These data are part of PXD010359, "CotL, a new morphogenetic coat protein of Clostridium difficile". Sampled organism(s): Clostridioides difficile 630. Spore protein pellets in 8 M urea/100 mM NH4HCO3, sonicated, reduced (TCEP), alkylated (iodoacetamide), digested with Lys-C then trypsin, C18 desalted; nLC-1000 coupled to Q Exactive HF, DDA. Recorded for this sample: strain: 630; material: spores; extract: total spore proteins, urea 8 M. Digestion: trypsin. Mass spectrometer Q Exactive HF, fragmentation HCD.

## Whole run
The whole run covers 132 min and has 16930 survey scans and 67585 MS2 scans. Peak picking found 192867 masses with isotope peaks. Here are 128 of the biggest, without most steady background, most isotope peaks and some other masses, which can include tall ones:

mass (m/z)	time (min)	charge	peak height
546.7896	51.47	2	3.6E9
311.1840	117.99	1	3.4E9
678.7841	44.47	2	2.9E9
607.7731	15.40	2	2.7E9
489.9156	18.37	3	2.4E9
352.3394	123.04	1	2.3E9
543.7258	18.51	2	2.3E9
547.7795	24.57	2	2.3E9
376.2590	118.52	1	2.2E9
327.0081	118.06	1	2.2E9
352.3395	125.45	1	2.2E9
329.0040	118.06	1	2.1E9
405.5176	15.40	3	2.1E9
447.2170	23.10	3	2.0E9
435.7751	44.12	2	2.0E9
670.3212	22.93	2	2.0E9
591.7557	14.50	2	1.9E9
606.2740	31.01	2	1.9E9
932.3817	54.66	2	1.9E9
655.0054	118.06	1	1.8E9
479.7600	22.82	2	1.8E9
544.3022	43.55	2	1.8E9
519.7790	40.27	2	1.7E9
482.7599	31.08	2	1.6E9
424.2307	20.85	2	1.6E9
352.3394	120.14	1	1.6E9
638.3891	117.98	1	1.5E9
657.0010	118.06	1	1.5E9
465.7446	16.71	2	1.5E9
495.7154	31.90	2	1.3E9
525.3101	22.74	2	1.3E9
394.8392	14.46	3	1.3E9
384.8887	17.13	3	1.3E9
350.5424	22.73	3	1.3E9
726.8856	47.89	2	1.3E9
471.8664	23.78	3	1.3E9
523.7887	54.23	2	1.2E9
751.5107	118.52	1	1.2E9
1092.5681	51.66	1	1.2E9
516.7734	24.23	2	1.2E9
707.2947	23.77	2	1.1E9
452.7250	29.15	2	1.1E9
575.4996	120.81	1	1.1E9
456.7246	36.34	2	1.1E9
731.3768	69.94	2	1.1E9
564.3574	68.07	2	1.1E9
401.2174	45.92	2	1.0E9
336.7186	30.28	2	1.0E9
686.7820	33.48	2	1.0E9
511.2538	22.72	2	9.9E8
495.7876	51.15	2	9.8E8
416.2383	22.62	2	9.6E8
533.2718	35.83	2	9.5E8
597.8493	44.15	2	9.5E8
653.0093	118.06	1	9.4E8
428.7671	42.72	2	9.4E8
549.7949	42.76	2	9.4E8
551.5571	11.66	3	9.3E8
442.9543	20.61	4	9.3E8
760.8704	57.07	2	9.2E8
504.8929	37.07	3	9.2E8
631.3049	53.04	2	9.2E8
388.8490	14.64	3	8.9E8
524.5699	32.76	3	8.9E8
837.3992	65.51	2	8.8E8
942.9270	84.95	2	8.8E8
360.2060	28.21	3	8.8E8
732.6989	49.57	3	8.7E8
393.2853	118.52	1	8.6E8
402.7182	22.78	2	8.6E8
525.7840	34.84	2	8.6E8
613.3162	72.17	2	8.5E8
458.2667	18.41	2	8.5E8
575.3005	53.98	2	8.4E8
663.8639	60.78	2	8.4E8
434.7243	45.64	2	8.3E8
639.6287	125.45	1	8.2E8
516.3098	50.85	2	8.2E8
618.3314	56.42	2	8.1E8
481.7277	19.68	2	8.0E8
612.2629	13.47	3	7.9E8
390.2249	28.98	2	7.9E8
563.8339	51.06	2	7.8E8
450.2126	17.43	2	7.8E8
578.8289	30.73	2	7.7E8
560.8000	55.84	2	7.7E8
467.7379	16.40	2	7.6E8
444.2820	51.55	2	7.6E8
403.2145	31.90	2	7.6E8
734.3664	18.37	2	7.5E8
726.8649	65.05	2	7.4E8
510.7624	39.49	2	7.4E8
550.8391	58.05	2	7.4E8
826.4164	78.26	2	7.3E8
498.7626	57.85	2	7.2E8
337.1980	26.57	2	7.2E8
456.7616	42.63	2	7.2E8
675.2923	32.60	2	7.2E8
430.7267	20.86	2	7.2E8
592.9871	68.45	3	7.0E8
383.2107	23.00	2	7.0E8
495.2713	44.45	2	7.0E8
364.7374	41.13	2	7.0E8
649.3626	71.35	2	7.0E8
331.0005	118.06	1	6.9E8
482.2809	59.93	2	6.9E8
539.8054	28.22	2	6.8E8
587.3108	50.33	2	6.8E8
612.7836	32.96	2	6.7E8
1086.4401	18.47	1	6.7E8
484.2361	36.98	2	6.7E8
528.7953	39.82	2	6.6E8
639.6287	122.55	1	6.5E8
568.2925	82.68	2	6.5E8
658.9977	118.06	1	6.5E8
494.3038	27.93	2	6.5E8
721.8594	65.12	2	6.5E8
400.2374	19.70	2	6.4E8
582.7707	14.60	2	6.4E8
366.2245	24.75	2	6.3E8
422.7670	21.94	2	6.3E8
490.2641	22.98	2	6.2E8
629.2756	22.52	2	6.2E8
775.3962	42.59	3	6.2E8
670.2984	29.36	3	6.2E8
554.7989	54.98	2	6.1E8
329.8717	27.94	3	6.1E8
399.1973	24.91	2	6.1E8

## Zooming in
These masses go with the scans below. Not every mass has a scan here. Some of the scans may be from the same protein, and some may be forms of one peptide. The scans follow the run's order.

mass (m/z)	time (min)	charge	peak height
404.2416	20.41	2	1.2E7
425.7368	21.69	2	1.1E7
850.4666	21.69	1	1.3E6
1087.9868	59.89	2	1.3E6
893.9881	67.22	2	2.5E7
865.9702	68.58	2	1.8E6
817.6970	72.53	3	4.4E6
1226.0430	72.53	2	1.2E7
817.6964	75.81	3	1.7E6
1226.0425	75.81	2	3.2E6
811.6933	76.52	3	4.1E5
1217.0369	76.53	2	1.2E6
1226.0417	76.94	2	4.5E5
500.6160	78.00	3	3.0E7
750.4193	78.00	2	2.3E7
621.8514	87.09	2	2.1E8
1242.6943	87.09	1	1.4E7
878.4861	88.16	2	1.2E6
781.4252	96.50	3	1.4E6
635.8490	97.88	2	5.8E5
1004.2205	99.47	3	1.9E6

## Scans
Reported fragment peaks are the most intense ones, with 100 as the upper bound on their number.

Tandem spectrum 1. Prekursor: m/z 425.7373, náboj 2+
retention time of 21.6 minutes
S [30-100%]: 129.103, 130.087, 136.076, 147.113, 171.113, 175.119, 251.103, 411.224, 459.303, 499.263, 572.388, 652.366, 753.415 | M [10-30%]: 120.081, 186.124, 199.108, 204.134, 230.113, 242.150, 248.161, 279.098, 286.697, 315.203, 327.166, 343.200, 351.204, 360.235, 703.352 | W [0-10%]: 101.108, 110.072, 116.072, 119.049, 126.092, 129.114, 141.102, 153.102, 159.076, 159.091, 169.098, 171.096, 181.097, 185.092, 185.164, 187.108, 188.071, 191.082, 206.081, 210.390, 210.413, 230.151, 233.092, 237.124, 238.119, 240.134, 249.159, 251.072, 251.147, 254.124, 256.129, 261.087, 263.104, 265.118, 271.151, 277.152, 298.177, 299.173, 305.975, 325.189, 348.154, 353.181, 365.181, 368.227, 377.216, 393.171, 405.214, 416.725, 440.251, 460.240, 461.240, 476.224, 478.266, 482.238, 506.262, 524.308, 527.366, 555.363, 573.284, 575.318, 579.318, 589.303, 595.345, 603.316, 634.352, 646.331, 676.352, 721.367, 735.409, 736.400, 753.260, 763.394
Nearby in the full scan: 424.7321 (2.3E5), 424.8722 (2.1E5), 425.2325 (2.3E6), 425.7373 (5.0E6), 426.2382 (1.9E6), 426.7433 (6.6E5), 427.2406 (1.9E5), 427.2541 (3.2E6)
Candidate peptides:
1. PTGAIYTK (very strong)
From: Aminotransferase (aspB, Q18BK6)
Assignments:
129.10  y1-H2O
753.42  y7
136.08  immonium Y
147.11  y1
171.11  a2
652.37  y6
411.22  y3
130.09  y1-NH3
248.16  y2
230.11  int TGA
327.17  b4
343.20  int TGAI
199.11  b2
242.15  int GAI
440.25  b5
230.15  y2-H2O
524.31  y4
256.13  b3
735.41  y7-H2O
299.17  a4
238.12  b3-H2O
181.10  b2-H2O
595.35  y5
603.32  b6
101.11  immonium K
405.21  int GAIY
575.32  a6
298.18  y5(2+)
634.35  y6-H2O

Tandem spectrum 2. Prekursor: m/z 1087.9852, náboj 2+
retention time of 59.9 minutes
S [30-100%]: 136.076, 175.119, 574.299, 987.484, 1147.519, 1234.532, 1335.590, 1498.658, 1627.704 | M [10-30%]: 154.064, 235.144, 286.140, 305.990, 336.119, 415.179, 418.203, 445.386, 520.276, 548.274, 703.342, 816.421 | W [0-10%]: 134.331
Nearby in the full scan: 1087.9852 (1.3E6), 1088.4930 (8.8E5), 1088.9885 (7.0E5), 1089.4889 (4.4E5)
Candidate peptides:
1. VYDGLEYTSC[+57.0215]GNLEGVQDR (very strong)
From: Aminotransferase (aspB, Q18BK6)
Assignments:
1335.59  y12
574.30  y5
1498.66  y13
1234.53  y11
987.48  y9
1627.70  y14
1147.52  y10
175.12  y1
136.08  immonium Y
703.34  y6
336.12  int YDG
235.14  a2
418.20  y3
816.42  y7
286.14  int DGL
520.28  a5
415.18  int DGLE
548.27  b5

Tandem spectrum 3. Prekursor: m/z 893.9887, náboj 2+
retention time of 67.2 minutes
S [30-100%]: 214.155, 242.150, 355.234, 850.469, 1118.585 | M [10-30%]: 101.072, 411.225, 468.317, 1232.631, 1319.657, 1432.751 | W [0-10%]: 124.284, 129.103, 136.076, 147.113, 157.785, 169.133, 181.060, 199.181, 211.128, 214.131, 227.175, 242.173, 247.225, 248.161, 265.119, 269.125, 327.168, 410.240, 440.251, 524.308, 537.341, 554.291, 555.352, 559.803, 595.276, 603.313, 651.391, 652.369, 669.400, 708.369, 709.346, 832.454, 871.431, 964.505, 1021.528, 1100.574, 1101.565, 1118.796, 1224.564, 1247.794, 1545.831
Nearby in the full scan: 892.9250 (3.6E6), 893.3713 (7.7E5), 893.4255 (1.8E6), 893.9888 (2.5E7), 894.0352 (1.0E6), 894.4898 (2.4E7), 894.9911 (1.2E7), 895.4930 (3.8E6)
Against scan 1, this peptide measures about 936.50 Da heavier. Recurring here: scan 1's y1, y2, y3, y4 and y6.
Candidate peptides:
1. [+57.0215]-AIILSNPGNPTGAIYTK (moderate)
From: Aminotransferase (aspB, Q18BK6), if the peptide is right
Assignments:
242.15  b2
214.16  a2
355.23  b3
1118.59  y11
850.47  y8
1319.66  y13
468.32  b4
101.07  a1
411.23  y3
1432.75  y14
1232.63  y12
708.37  y14-NH3(2+)
248.16  y2
227.18  int II
1021.53  y10
1545.83  y15
964.51  y9
524.31  y4
136.08  immonium Y
652.37  y6
537.34  b5-H2O
269.13  int NPG
440.25  int PTGAI
147.11  y1
129.10  y1-H2O
327.17  int PTGA
603.31  int PTGAIY
555.35  b5
1101.57  y11-NH3
559.80  y11(2+)
199.18  int II-CO
832.45  y8-H2O
1100.57  y11-H2O
669.40  b6
651.39  b6-H2O
265.12  int YT

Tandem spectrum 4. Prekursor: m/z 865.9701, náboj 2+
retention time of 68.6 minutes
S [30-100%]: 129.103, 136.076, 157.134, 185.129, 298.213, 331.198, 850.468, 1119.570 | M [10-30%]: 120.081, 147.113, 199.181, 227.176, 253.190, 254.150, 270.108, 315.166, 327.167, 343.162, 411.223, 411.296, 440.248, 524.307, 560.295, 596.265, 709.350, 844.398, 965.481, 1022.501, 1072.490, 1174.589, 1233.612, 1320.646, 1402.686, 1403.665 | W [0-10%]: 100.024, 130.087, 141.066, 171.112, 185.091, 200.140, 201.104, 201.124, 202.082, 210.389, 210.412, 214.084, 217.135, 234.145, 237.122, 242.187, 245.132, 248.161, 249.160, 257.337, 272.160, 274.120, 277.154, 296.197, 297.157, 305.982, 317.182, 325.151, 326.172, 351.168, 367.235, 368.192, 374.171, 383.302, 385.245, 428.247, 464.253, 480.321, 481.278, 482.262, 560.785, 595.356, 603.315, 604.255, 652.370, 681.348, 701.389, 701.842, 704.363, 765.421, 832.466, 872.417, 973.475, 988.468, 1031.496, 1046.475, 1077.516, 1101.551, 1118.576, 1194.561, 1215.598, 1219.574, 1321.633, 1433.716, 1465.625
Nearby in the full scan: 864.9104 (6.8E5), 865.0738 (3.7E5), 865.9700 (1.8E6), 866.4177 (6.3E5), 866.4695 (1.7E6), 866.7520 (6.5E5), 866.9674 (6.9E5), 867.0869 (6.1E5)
Relative to scan 1, the neutral mass is about 880.47 Da heavier. Shared peaks include that scan's y1, y2, y3, y4, y5 and y6.
Candidate peptides:
1. AIILSNPGN[+0.9840]PTGAIYTK (very strong)
From: Aminotransferase (aspB, Q18BK6)
Assignments:
1119.57  y11
850.47  y8
298.21  b3
185.13  b2
129.10  y1-H2O
136.08  immonium Y
157.13  a2
411.22  y3
1320.65  y13
147.11  y1
560.30  y11(2+)
227.18  int II
199.18  int II-CO
1233.61  y12
270.11  int PGN[+0.9840]
327.17  int PTGA
524.31  y4
440.25  int PTGAI
411.30  b4
1022.50  y10
315.17  int LSN
965.48  y9
248.16  y2
249.16  int IY-CO
1433.72  y14
130.09  y1-NH3
652.37  y6
1101.55  y11-H2O
202.08  int SN
277.15  int IY
480.32  b5-H2O
603.32  int PTGAIY
201.12  int LS
297.16  int LSN-H2O
832.47  y8-H2O
1118.58  b12-H2O
1215.60  y12-H2O
595.36  y5
383.30  a4

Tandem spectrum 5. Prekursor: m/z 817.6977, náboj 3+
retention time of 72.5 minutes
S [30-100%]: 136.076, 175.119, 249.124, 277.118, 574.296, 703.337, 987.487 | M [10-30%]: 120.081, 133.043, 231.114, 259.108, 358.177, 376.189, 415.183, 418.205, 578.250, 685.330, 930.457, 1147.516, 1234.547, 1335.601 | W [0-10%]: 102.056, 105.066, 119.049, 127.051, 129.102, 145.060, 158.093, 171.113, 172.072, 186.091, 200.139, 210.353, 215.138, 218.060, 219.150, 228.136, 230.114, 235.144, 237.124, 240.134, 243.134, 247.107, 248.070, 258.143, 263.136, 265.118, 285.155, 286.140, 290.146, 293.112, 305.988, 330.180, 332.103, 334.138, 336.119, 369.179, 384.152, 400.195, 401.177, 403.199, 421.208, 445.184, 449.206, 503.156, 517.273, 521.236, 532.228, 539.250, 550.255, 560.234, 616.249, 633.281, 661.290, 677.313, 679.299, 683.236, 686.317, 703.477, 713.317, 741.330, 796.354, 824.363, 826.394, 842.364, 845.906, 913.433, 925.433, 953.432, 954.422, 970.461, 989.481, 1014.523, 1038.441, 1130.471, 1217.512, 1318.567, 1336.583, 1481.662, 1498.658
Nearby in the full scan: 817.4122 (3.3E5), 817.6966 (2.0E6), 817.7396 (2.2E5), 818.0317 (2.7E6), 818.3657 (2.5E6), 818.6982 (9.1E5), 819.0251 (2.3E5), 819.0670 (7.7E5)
Against scan 2, the neutral mass is about 276.12 Da heavier. Shared peaks include that scan's y3, y5, y6, y9, y10, y11, y12 and y13.
Candidate peptides:
1. EFVYDGLEYTSC[+57.0215]GNLEGVQDR (very strong)
From: Aminotransferase (aspB, Q18BK6)
Assignments:
574.30  y5
703.34  y6
136.08  immonium Y
277.12  b2
249.12  a2
987.49  y9
175.12  y1
418.21  y3
1234.55  y11
1147.52  y10
376.19  b3
358.18  b3-H2O
259.11  b2-H2O
415.18  int DGLE
930.46  y8
133.04  immonium C(cam)
120.08  immonium F
685.33  y6-H2O
1335.60  y12
290.15  y2
953.43  b8
517.27  y4
970.46  y9-NH3
332.10  int C[+57.0215]GN
243.13  int LE
336.12  int YDG
286.14  int DGL
248.07  int SC[+57.0215]
265.12  int YT
247.11  int YT-H2O
686.32  y6-NH3
200.14  int NL-CO
1498.66  y13
218.06  int C[+57.0215]G
539.25  b4
401.18  y3-NH3
285.16  int GNL
172.07  int GN
1318.57  y12-NH3
449.21  int YDGL
237.12  int YT-CO
102.06  a1
158.09  y1-NH3
925.43  a8
293.11  int EY
521.24  b4-H2O
400.20  y3-H2O
215.14  int LE-CO
171.11  int GL
913.43  y8-NH3
445.18  int C[+57.0215]GNL
228.14  int NL

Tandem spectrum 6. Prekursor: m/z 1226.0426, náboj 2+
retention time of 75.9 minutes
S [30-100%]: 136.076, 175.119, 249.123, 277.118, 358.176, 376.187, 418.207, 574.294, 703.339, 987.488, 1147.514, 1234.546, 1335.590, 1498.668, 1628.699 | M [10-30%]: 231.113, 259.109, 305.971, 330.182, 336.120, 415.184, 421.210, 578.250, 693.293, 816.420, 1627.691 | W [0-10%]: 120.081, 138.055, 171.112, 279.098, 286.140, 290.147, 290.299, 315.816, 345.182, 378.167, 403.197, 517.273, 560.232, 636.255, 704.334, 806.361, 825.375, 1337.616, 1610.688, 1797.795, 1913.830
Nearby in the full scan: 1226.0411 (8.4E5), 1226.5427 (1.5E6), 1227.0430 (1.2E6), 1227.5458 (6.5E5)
Same neutral mass as scan 5, in a different charge state, but 3 min later. Shared peaks include that scan's y4, y5, y6, y9, y10, y11, y12 and y13.
Candidate peptides:
1. EFVYDGLEYTSC[+57.0215]GNLEGVQDR (very strong)
From: Aminotransferase (aspB, Q18BK6)
Assignments:
277.12  b2
574.29  y5
1335.59  y12
1234.55  y11
1498.67  y13
249.12  a2
175.12  y1
418.21  y3
376.19  b3
136.08  immonium Y
703.34  y6
987.49  y9
358.18  b3-H2O
1147.51  y10
1628.70  y14 13C
336.12  int YDG
1627.69  y14
816.42  y7
259.11  b2-H2O
693.29  b6-H2O
415.18  int DGLE
120.08  immonium F
290.15  y2
1797.80  y16
1610.69  y14-NH3
286.14  int DGL
279.10  int YD
171.11  int GL
378.17  int VYD
806.36  b7-H2O
517.27  y4

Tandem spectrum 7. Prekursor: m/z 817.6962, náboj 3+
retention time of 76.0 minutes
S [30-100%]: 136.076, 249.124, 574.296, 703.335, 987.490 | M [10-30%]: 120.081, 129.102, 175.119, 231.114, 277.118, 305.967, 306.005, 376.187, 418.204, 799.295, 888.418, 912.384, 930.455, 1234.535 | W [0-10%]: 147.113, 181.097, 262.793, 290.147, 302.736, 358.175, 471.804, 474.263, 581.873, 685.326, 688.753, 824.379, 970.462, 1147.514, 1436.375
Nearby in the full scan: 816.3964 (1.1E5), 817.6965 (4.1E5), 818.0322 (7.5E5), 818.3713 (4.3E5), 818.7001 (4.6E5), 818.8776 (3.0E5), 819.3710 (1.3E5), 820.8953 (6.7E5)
The same neutral mass as scan 6, in a different charge state and at about the same time. Recurring here: scan 6's y1, y2, y3, y5, y6, y9, y10 and y11.
Candidate peptides:
1. EFVYDGLEYTSC[+57.0215]GNLEGVQDR (very strong)
From: Aminotransferase (aspB, Q18BK6)
Assignments:
574.30  y5
136.08  immonium Y
703.34  y6
987.49  y9
249.12  a2
277.12  b2
418.20  y3
930.46  y8
175.12  y1
1234.54  y11
376.19  b3
120.08  immonium F
1147.51  y10
824.38  b7
358.18  b3-H2O
685.33  y6-H2O
970.46  y9-NH3
290.15  y2

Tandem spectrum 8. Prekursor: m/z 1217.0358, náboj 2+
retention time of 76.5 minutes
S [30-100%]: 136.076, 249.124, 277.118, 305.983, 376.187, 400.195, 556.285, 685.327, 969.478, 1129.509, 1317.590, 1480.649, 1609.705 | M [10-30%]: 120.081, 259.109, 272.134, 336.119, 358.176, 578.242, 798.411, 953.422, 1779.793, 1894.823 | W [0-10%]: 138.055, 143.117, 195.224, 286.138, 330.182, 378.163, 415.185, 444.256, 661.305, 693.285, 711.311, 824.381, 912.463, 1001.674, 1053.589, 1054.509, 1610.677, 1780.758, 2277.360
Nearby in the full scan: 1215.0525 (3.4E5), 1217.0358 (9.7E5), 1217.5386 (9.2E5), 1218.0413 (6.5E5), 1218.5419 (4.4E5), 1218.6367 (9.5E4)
Against scan 7, this peptide measures about 18.01 Da lighter. The peaks in common include that scan's b2, b3 and b7. Shifted by that mass: that scan's y2 to 272.13, y3 to 400.20, y5 to 556.29, y6 to 685.33, y8 to 912.46.
Candidate peptides:
1. EFVYDGLEYTSC[+57.0215]GNLEGVQD[-18.0106]R (strong)
From: Aminotransferase (aspB, Q18BK6)
Assignments:
1317.59  y12
556.29  y5
1480.65  y13
277.12  b2
1609.71  y14
400.20  y3
685.33  y6
969.48  y9
249.12  a2
376.19  b3
136.08  immonium Y
1129.51  y10
358.18  b3-H2O
1779.79  y16
336.12  int YDG
798.41  y7
1894.82  y17
272.13  y2
120.08  immonium F
259.11  b2-H2O
953.42  b8
693.29  b6-H2O
415.19  int DGLE
912.46  y8
286.14  int DGL
824.38  b7
711.31  b6

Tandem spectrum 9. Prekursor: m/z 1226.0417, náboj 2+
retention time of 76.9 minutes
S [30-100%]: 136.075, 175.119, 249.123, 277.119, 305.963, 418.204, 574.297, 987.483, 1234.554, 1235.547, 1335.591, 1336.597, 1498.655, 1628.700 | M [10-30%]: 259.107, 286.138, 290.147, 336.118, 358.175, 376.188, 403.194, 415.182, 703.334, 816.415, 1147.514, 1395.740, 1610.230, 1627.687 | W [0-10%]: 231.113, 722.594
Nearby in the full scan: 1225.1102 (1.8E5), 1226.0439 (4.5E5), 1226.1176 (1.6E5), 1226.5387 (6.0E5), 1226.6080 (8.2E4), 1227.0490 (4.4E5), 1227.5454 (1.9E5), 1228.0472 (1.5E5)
The same precursor as scan 6. Recurring here: that scan's y6, y7, y9, y10, y11, y12, y13 and y14.
Candidate peptides:
1. EFVYDGLEYTSC[+57.0215]GNLEGVQDR (very strong)
From: Aminotransferase (aspB, Q18BK6)
Assignments:
277.12  b2
574.30  y5
1336.60  y12 13C
249.12  a2
418.20  y3
1498.66  y13
987.48  y9
1234.55  y11
1235.55  y11 13C
1335.59  y12
136.08  immonium Y
175.12  y1
703.33  y6
376.19  b3
336.12  int YDG
358.18  b3-H2O
415.18  int DGLE
259.11  b2-H2O
816.42  y7
1147.51  y10
1627.69  y14
286.14  int DGL
290.15  y2

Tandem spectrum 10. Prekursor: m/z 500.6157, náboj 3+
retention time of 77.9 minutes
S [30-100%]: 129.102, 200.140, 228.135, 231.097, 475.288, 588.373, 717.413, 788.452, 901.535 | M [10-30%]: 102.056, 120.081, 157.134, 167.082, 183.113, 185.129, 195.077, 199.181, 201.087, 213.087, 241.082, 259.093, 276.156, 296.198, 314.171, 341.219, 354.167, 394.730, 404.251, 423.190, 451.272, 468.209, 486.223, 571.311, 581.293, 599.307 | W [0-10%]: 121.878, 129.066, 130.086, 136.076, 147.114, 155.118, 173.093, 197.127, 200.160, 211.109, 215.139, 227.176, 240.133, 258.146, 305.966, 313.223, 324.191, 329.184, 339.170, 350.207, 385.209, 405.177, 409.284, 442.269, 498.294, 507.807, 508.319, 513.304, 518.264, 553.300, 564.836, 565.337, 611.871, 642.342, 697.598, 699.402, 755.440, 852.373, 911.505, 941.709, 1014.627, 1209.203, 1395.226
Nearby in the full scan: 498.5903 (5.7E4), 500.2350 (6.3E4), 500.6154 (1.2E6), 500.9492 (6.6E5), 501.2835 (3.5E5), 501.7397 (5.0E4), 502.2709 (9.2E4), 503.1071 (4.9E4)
Candidate peptides:
1. EELNILAEIAKEK (very strong)
From: Aminotransferase (aspB, Q18BK6)
Assignments:
788.45  y7
228.14  int LN
200.14  int AK
901.54  y8
717.41  y6
475.29  y4
588.37  y5
129.10  y1-H2O
231.10  a2
451.27  y8(2+)
241.08  b2-H2O
581.29  b5-H2O
201.09  int AE
404.25  y3
102.06  a1
199.18  int IL-CO
185.13  int LA
354.17  b3-H2O
341.22  int LNI
157.13  int LA-CO
468.21  b4-H2O
314.17  int LAE
394.73  y7(2+)
571.31  a5
276.16  y2
259.09  b2
599.31  b5
486.22  b4
258.15  y2-H2O
350.21  y6-H2O(2+)
385.21  int AEIA
227.18  int IL
130.09  y1-NH3
1014.63  y9
565.34  y10(2+) 13C
147.11  y1
699.40  y6-H2O
173.09  int AE-CO
564.84  y10(2+)
313.22  int IAK
442.27  y8-H2O(2+)
329.18  int AKE

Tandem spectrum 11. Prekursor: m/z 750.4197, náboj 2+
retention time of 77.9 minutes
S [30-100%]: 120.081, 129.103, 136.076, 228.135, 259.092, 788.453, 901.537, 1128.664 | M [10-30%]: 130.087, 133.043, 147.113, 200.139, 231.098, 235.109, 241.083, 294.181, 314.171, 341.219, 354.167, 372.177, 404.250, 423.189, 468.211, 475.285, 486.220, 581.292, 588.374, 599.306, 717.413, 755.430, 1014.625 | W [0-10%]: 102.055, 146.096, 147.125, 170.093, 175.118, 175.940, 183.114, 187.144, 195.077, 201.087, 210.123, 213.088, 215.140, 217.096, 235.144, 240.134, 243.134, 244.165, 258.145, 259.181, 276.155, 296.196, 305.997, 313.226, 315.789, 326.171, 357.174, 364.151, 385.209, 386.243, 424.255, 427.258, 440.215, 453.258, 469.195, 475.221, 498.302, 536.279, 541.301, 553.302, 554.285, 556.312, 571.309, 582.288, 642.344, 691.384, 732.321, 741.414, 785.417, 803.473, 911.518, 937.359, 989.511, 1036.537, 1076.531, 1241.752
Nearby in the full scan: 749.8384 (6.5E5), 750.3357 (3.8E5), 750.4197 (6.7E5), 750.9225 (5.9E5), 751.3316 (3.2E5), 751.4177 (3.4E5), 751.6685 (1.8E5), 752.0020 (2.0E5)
Same neutral mass as scan 10, at another charge and at about the same time. Shared peaks include scan 10's y2, y3, y4, y5, y6, y7, y8 and y9.
Candidate peptides:
1. EELNILAEIAKEK (very strong)
From: Aminotransferase (aspB, Q18BK6)
Assignments:
901.54  y8
788.45  y7
259.09  b2
228.14  int LN
1128.66  y10
129.10  y1-H2O
231.10  a2
717.41  y6
1014.63  y9
200.14  int AK
468.21  b4-H2O
475.29  y4
241.08  b2-H2O
404.25  y3
147.11  y1
486.22  b4
314.17  int LAE
588.37  y5
354.17  b3-H2O
581.29  b5-H2O
130.09  y1-NH3
599.31  b5
341.22  int LNI
372.18  b3
201.09  int AE
215.14  int EL-CO
258.15  y2-H2O
1241.75  y11
243.13  int EL
102.06  a1
741.41  precursor-H2O(2+)
385.21  int AEIA
571.31  a5
386.24  y3-H2O
313.23  int IAK
469.20  b4-NH3
276.16  y2
427.26  int ILAE

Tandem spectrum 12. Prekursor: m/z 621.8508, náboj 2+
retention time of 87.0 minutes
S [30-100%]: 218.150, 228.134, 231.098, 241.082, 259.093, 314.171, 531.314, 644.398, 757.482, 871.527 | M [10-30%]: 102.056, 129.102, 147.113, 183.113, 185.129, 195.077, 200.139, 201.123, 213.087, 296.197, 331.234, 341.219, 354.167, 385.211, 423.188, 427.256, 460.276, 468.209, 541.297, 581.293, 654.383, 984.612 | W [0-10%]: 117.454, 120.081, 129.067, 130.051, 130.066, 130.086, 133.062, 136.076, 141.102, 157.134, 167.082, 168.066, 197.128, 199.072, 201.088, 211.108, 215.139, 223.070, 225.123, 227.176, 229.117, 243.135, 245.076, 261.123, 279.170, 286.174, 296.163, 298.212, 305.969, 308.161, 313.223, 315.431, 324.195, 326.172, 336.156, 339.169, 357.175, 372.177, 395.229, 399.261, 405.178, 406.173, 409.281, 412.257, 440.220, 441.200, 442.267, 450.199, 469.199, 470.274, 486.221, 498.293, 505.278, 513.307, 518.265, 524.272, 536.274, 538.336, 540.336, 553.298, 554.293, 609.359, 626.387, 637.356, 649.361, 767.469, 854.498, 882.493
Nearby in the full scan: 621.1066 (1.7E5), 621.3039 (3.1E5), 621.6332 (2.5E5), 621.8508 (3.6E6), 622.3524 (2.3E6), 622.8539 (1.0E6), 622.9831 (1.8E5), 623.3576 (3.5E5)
Relative to scan 11, this peptide measures about 257.14 Da lighter. The peaks in common include that scan's b2, b3, b4 and y1. Moved by the same mass: scan 11's y4 to 218.15 (y2 here), y5 to 331.23 (y3 here), y6 to 460.28 (y4 here), y7 to 531.31 (y5 here), y8 to 644.40 (y6 here).
Candidate peptides:
1. EELNILAEIAK (very strong)
From: Aminotransferase (aspB, Q18BK6)
Assignments:
644.40  y6
531.31  y5
228.13  int LN
259.09  b2
231.10  a2
871.53  y8
757.48  y7
314.17  int LAE
218.15  y2
241.08  b2-H2O
331.23  y3
200.14  y2-H2O
984.61  y9
581.29  b5-H2O
354.17  b3-H2O
460.28  y4
147.11  y1
468.21  b4-H2O
129.10  y1-H2O
341.22  int LNI
385.21  int AEIA
201.12  y2-NH3
102.06  a1
427.26  y8-H2O(2+)
185.13  int LA
201.09  int AE
130.09  y1-NH3
442.27  y4-H2O
412.26  int NILA
486.22  b4
854.50  y8-NH3
513.31  y5-H2O
215.14  int EL-CO
372.18  b3
227.18  int IL
243.14  int EL
225.12  int EL-H2O
339.17  int ELN-H2O
157.13  int LA-CO
298.21  int ILA
296.16  int LAE-H2O
626.39  y6-H2O
313.22  y3-H2O
357.18  int ELN

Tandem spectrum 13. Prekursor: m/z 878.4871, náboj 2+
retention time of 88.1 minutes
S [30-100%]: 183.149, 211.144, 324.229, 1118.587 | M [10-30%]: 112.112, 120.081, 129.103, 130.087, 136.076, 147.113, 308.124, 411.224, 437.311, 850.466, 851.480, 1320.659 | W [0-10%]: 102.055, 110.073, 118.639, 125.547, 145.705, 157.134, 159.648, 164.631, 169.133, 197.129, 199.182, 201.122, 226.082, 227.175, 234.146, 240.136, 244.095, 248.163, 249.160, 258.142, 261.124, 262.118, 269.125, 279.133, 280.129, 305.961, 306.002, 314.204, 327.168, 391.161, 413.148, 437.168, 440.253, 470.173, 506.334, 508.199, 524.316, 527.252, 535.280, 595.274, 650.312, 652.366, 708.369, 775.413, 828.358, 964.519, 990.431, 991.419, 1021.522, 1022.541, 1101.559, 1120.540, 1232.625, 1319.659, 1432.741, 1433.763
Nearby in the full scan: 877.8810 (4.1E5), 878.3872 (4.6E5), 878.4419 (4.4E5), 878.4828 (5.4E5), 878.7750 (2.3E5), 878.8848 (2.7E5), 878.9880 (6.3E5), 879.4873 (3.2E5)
Compared with scan 4, this peptide measures about 25.03 Da heavier. Shared peaks include that scan's y1, y2, y3, y6 and y8.
Candidate peptides:
1. [+26.0157]-AIILSNPGNPTGAIYTK (strong)
From: Aminotransferase (aspB, Q18BK6)
Assignments:
211.14  b2
324.23  b3
183.15  a2
1118.59  y11
850.47  y8
136.08  immonium Y
129.10  y1-H2O
437.31  b4
411.22  y3
147.11  y1
1320.66  y13 13C
130.09  y1-NH3
269.13  int NPG
1232.63  y12
1319.66  y13
248.16  y2
227.18  int II
201.12  int LS
327.17  int PTGA
1021.52  y10
708.37  y14-NH3(2+)
440.25  int PTGAI
199.18  int II-CO
1432.74  y14
506.33  b5-H2O
964.52  y9
652.37  y6
1101.56  y11-NH3

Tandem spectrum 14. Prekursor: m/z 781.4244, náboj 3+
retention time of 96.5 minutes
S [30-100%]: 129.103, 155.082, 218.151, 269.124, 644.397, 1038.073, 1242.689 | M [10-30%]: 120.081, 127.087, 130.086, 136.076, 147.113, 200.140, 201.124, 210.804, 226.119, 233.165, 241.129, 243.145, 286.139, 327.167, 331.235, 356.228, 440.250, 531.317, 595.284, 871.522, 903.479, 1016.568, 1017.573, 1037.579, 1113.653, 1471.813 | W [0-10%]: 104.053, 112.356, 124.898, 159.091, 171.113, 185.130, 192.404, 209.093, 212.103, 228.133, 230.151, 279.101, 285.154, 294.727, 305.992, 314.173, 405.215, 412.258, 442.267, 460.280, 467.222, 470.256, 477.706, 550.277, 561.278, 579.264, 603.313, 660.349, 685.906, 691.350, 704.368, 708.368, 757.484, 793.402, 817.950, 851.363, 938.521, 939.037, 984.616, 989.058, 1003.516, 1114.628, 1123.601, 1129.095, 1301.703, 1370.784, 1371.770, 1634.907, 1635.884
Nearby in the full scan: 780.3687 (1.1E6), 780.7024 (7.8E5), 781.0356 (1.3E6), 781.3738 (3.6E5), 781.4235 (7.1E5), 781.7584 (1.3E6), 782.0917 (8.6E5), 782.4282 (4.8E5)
Relative to scan 12, this peptide measures about 1099.56 Da heavier. Shared peaks include that scan's y2, y3, y4, y5, y6, y7, y8 and y9.
Candidate peptides:
1. PGNPTGAIYTKEELNILAEIAK (very strong)
From: Aminotransferase (aspB, Q18BK6)
Assignments:
269.12  b3
129.10  y1-H2O
155.08  b2
218.15  y2
1038.07  y19(2+) 13C
644.40  y6
1242.69  y11
1037.58  y19(2+)
327.17  int PTGA
147.11  y1
871.52  y8
595.28  b7
136.08  immonium Y
331.24  y3
531.32  y5
1113.65  y10
201.12  y2-NH3
127.09  a2
440.25  int PTGAI
241.13  a3
130.09  y1-NH3
1471.81  y13
200.14  y2-H2O
708.37  b8
412.26  int NILA
230.15  int TK
757.48  y7
185.13  int AI
460.28  y4
1370.78  y12
984.62  y9
989.06  y18(2+)
691.35  b8-NH3
938.52  y17(2+)
817.95  y14(2+)
603.31  int PTGAIY
228.13  int LN
212.10  int NP
405.22  int GAIY
467.22  b5
685.91  y12(2+)
793.40  b15(2+)
314.17  int LAE
1634.91  y14
442.27  y4-H2O

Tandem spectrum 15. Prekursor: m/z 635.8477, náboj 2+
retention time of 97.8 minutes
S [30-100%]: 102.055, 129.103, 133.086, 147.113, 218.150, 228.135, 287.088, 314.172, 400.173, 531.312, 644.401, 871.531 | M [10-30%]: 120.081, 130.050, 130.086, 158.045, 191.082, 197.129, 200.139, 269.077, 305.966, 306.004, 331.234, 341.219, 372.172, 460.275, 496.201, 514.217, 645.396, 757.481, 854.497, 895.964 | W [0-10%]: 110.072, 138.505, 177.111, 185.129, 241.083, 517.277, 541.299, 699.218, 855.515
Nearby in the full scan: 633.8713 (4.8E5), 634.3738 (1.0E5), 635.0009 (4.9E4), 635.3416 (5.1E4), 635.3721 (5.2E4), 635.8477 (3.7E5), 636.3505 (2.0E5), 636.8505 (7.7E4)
Compared with scan 12, the neutral mass is about 27.99 Da heavier. The peaks in common include scan 12's y1, y2, y3, y4, y5, y6, y7 and y8. Shifted by that mass: that scan's b2 to 287.09, b3 to 400.17, b4 to 514.22.
Candidate peptides:
1. [+27.9949]-EELNILAEIAK (strong)
From: Aminotransferase (aspB, Q18BK6)
Assignments:
644.40  y6
287.09  b2
400.17  b3
531.31  y5
871.53  y8
102.06  immonium E
218.15  y2
228.14  int LN
129.10  y1-H2O
314.17  int LAE
147.11  y1
757.48  y7
269.08  b2-H2O
372.17  a3
158.05  b1
200.14  y2-H2O
331.23  y3
514.22  b4
130.05  a1
460.28  y4
854.50  y8-NH3
130.09  y1-NH3
341.22  int LNI
496.20  b4-H2O
185.13  int LA

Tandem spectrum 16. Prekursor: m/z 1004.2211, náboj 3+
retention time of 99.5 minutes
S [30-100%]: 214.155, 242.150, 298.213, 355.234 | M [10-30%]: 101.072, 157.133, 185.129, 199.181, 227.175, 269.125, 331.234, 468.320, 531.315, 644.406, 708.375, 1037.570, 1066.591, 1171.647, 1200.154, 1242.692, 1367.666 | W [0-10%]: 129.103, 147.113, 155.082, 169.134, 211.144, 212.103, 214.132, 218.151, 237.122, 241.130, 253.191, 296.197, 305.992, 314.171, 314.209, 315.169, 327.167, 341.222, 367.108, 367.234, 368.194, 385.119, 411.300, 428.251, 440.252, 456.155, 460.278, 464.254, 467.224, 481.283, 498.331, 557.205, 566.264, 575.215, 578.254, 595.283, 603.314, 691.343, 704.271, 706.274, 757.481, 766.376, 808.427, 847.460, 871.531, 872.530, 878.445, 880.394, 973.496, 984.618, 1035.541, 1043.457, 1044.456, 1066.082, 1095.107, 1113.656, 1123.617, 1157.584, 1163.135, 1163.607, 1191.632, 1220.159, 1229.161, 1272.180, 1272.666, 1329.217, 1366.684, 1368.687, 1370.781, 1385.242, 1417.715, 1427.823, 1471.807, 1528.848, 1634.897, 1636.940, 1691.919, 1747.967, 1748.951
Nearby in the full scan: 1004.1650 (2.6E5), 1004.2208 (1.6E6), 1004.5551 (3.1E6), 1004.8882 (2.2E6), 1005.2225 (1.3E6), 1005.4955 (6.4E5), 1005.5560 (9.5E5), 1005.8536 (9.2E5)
Against scan 14, this peptide measures about 668.39 Da heavier. Shared peaks include that scan's y8, y9, y10, y11, y12, y13, y14 and y19(2+).
Candidate peptides:
1. [+57.0215]-AIILSNPGNPTGAIYTKEELNILAEIAK (moderate)
2. AIILSNPGNPTGAIYTK[+57.0215]EELNILAEIAK (very weak)
From: Aminotransferase (aspB, Q18BK6), if the peptide is right
Assignments, assuming the first:
214.16  a2
242.15  b2
355.23  b3
298.21  int ILA
185.13  int AI
1171.65  y22(2+)
269.13  int NPG
157.13  int AI-CO
531.32  y5
331.23  y3
101.07  a1
1242.69  y11
1037.57  y19(2+)
199.18  int II-CO
227.18  int II
468.32  b4
644.41  y6
460.28  y4
218.15  y2
327.17  int PTGA
129.10  y1-H2O
1113.66  y10
1272.18  y24(2+)
1634.90  y14
147.11  y1
314.21  y3-NH3
440.25  int PTGAI
1385.24  y26(2+)
1220.16  y23-NH3(2+)
1471.81  y13
757.48  y7
871.53  y8
1163.14  y22-NH3(2+)
1370.78  y12
314.17  int LAE
315.17  int LSN
603.31  int PTGAIY
155.08  int PG
428.25  int ILSN
984.62  y9
467.22  int PGNPT
1747.97  y15
212.10  int NP

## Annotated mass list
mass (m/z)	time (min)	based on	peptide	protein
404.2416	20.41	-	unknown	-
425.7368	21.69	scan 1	PTGAIYTK	aspB
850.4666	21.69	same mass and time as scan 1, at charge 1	PTGAIYTK	aspB
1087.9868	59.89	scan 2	VYDGLEYTSC[+57.0215]GNLEGVQDR	aspB
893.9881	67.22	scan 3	[+57.0215]-AIILSNPGNPTGAIYTK (uncertain)	aspB, if the peptide is right
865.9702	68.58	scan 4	AIILSNPGN[+0.9840]PTGAIYTK	aspB
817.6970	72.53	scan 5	EFVYDGLEYTSC[+57.0215]GNLEGVQDR	aspB
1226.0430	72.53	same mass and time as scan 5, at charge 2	EFVYDGLEYTSC[+57.0215]GNLEGVQDR	aspB
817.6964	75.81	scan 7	EFVYDGLEYTSC[+57.0215]GNLEGVQDR	aspB
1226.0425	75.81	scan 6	EFVYDGLEYTSC[+57.0215]GNLEGVQDR	aspB
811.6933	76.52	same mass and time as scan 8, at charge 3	EFVYDGLEYTSC[+57.0215]GNLEGVQD[-18.0106]R	aspB
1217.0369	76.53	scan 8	EFVYDGLEYTSC[+57.0215]GNLEGVQD[-18.0106]R	aspB
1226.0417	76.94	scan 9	EFVYDGLEYTSC[+57.0215]GNLEGVQDR	aspB
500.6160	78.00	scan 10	EELNILAEIAKEK	aspB
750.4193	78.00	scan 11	EELNILAEIAKEK	aspB
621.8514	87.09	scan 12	EELNILAEIAK	aspB
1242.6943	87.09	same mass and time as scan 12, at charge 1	EELNILAEIAK	aspB
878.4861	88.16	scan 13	[+26.0157]-AIILSNPGNPTGAIYTK	aspB
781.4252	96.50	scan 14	PGNPTGAIYTKEELNILAEIAK	aspB
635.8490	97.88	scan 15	[+27.9949]-EELNILAEIAK	aspB
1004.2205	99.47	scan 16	[+57.0215]-AIILSNPGNPTGAIYTKEELNILAEIAK (uncertain)	aspB, if the peptide is right

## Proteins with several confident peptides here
- Scans 1, 2, 4, 5, 6, 7, 8, 9, 10, 11, 12, 13, 14 and 15: 7 peptides of Aminotransferase (aspB, Q18BK6). These scans cover residues 165-194 and 206-226 of its 398 residues. Scans 3 and 16 may belong here too.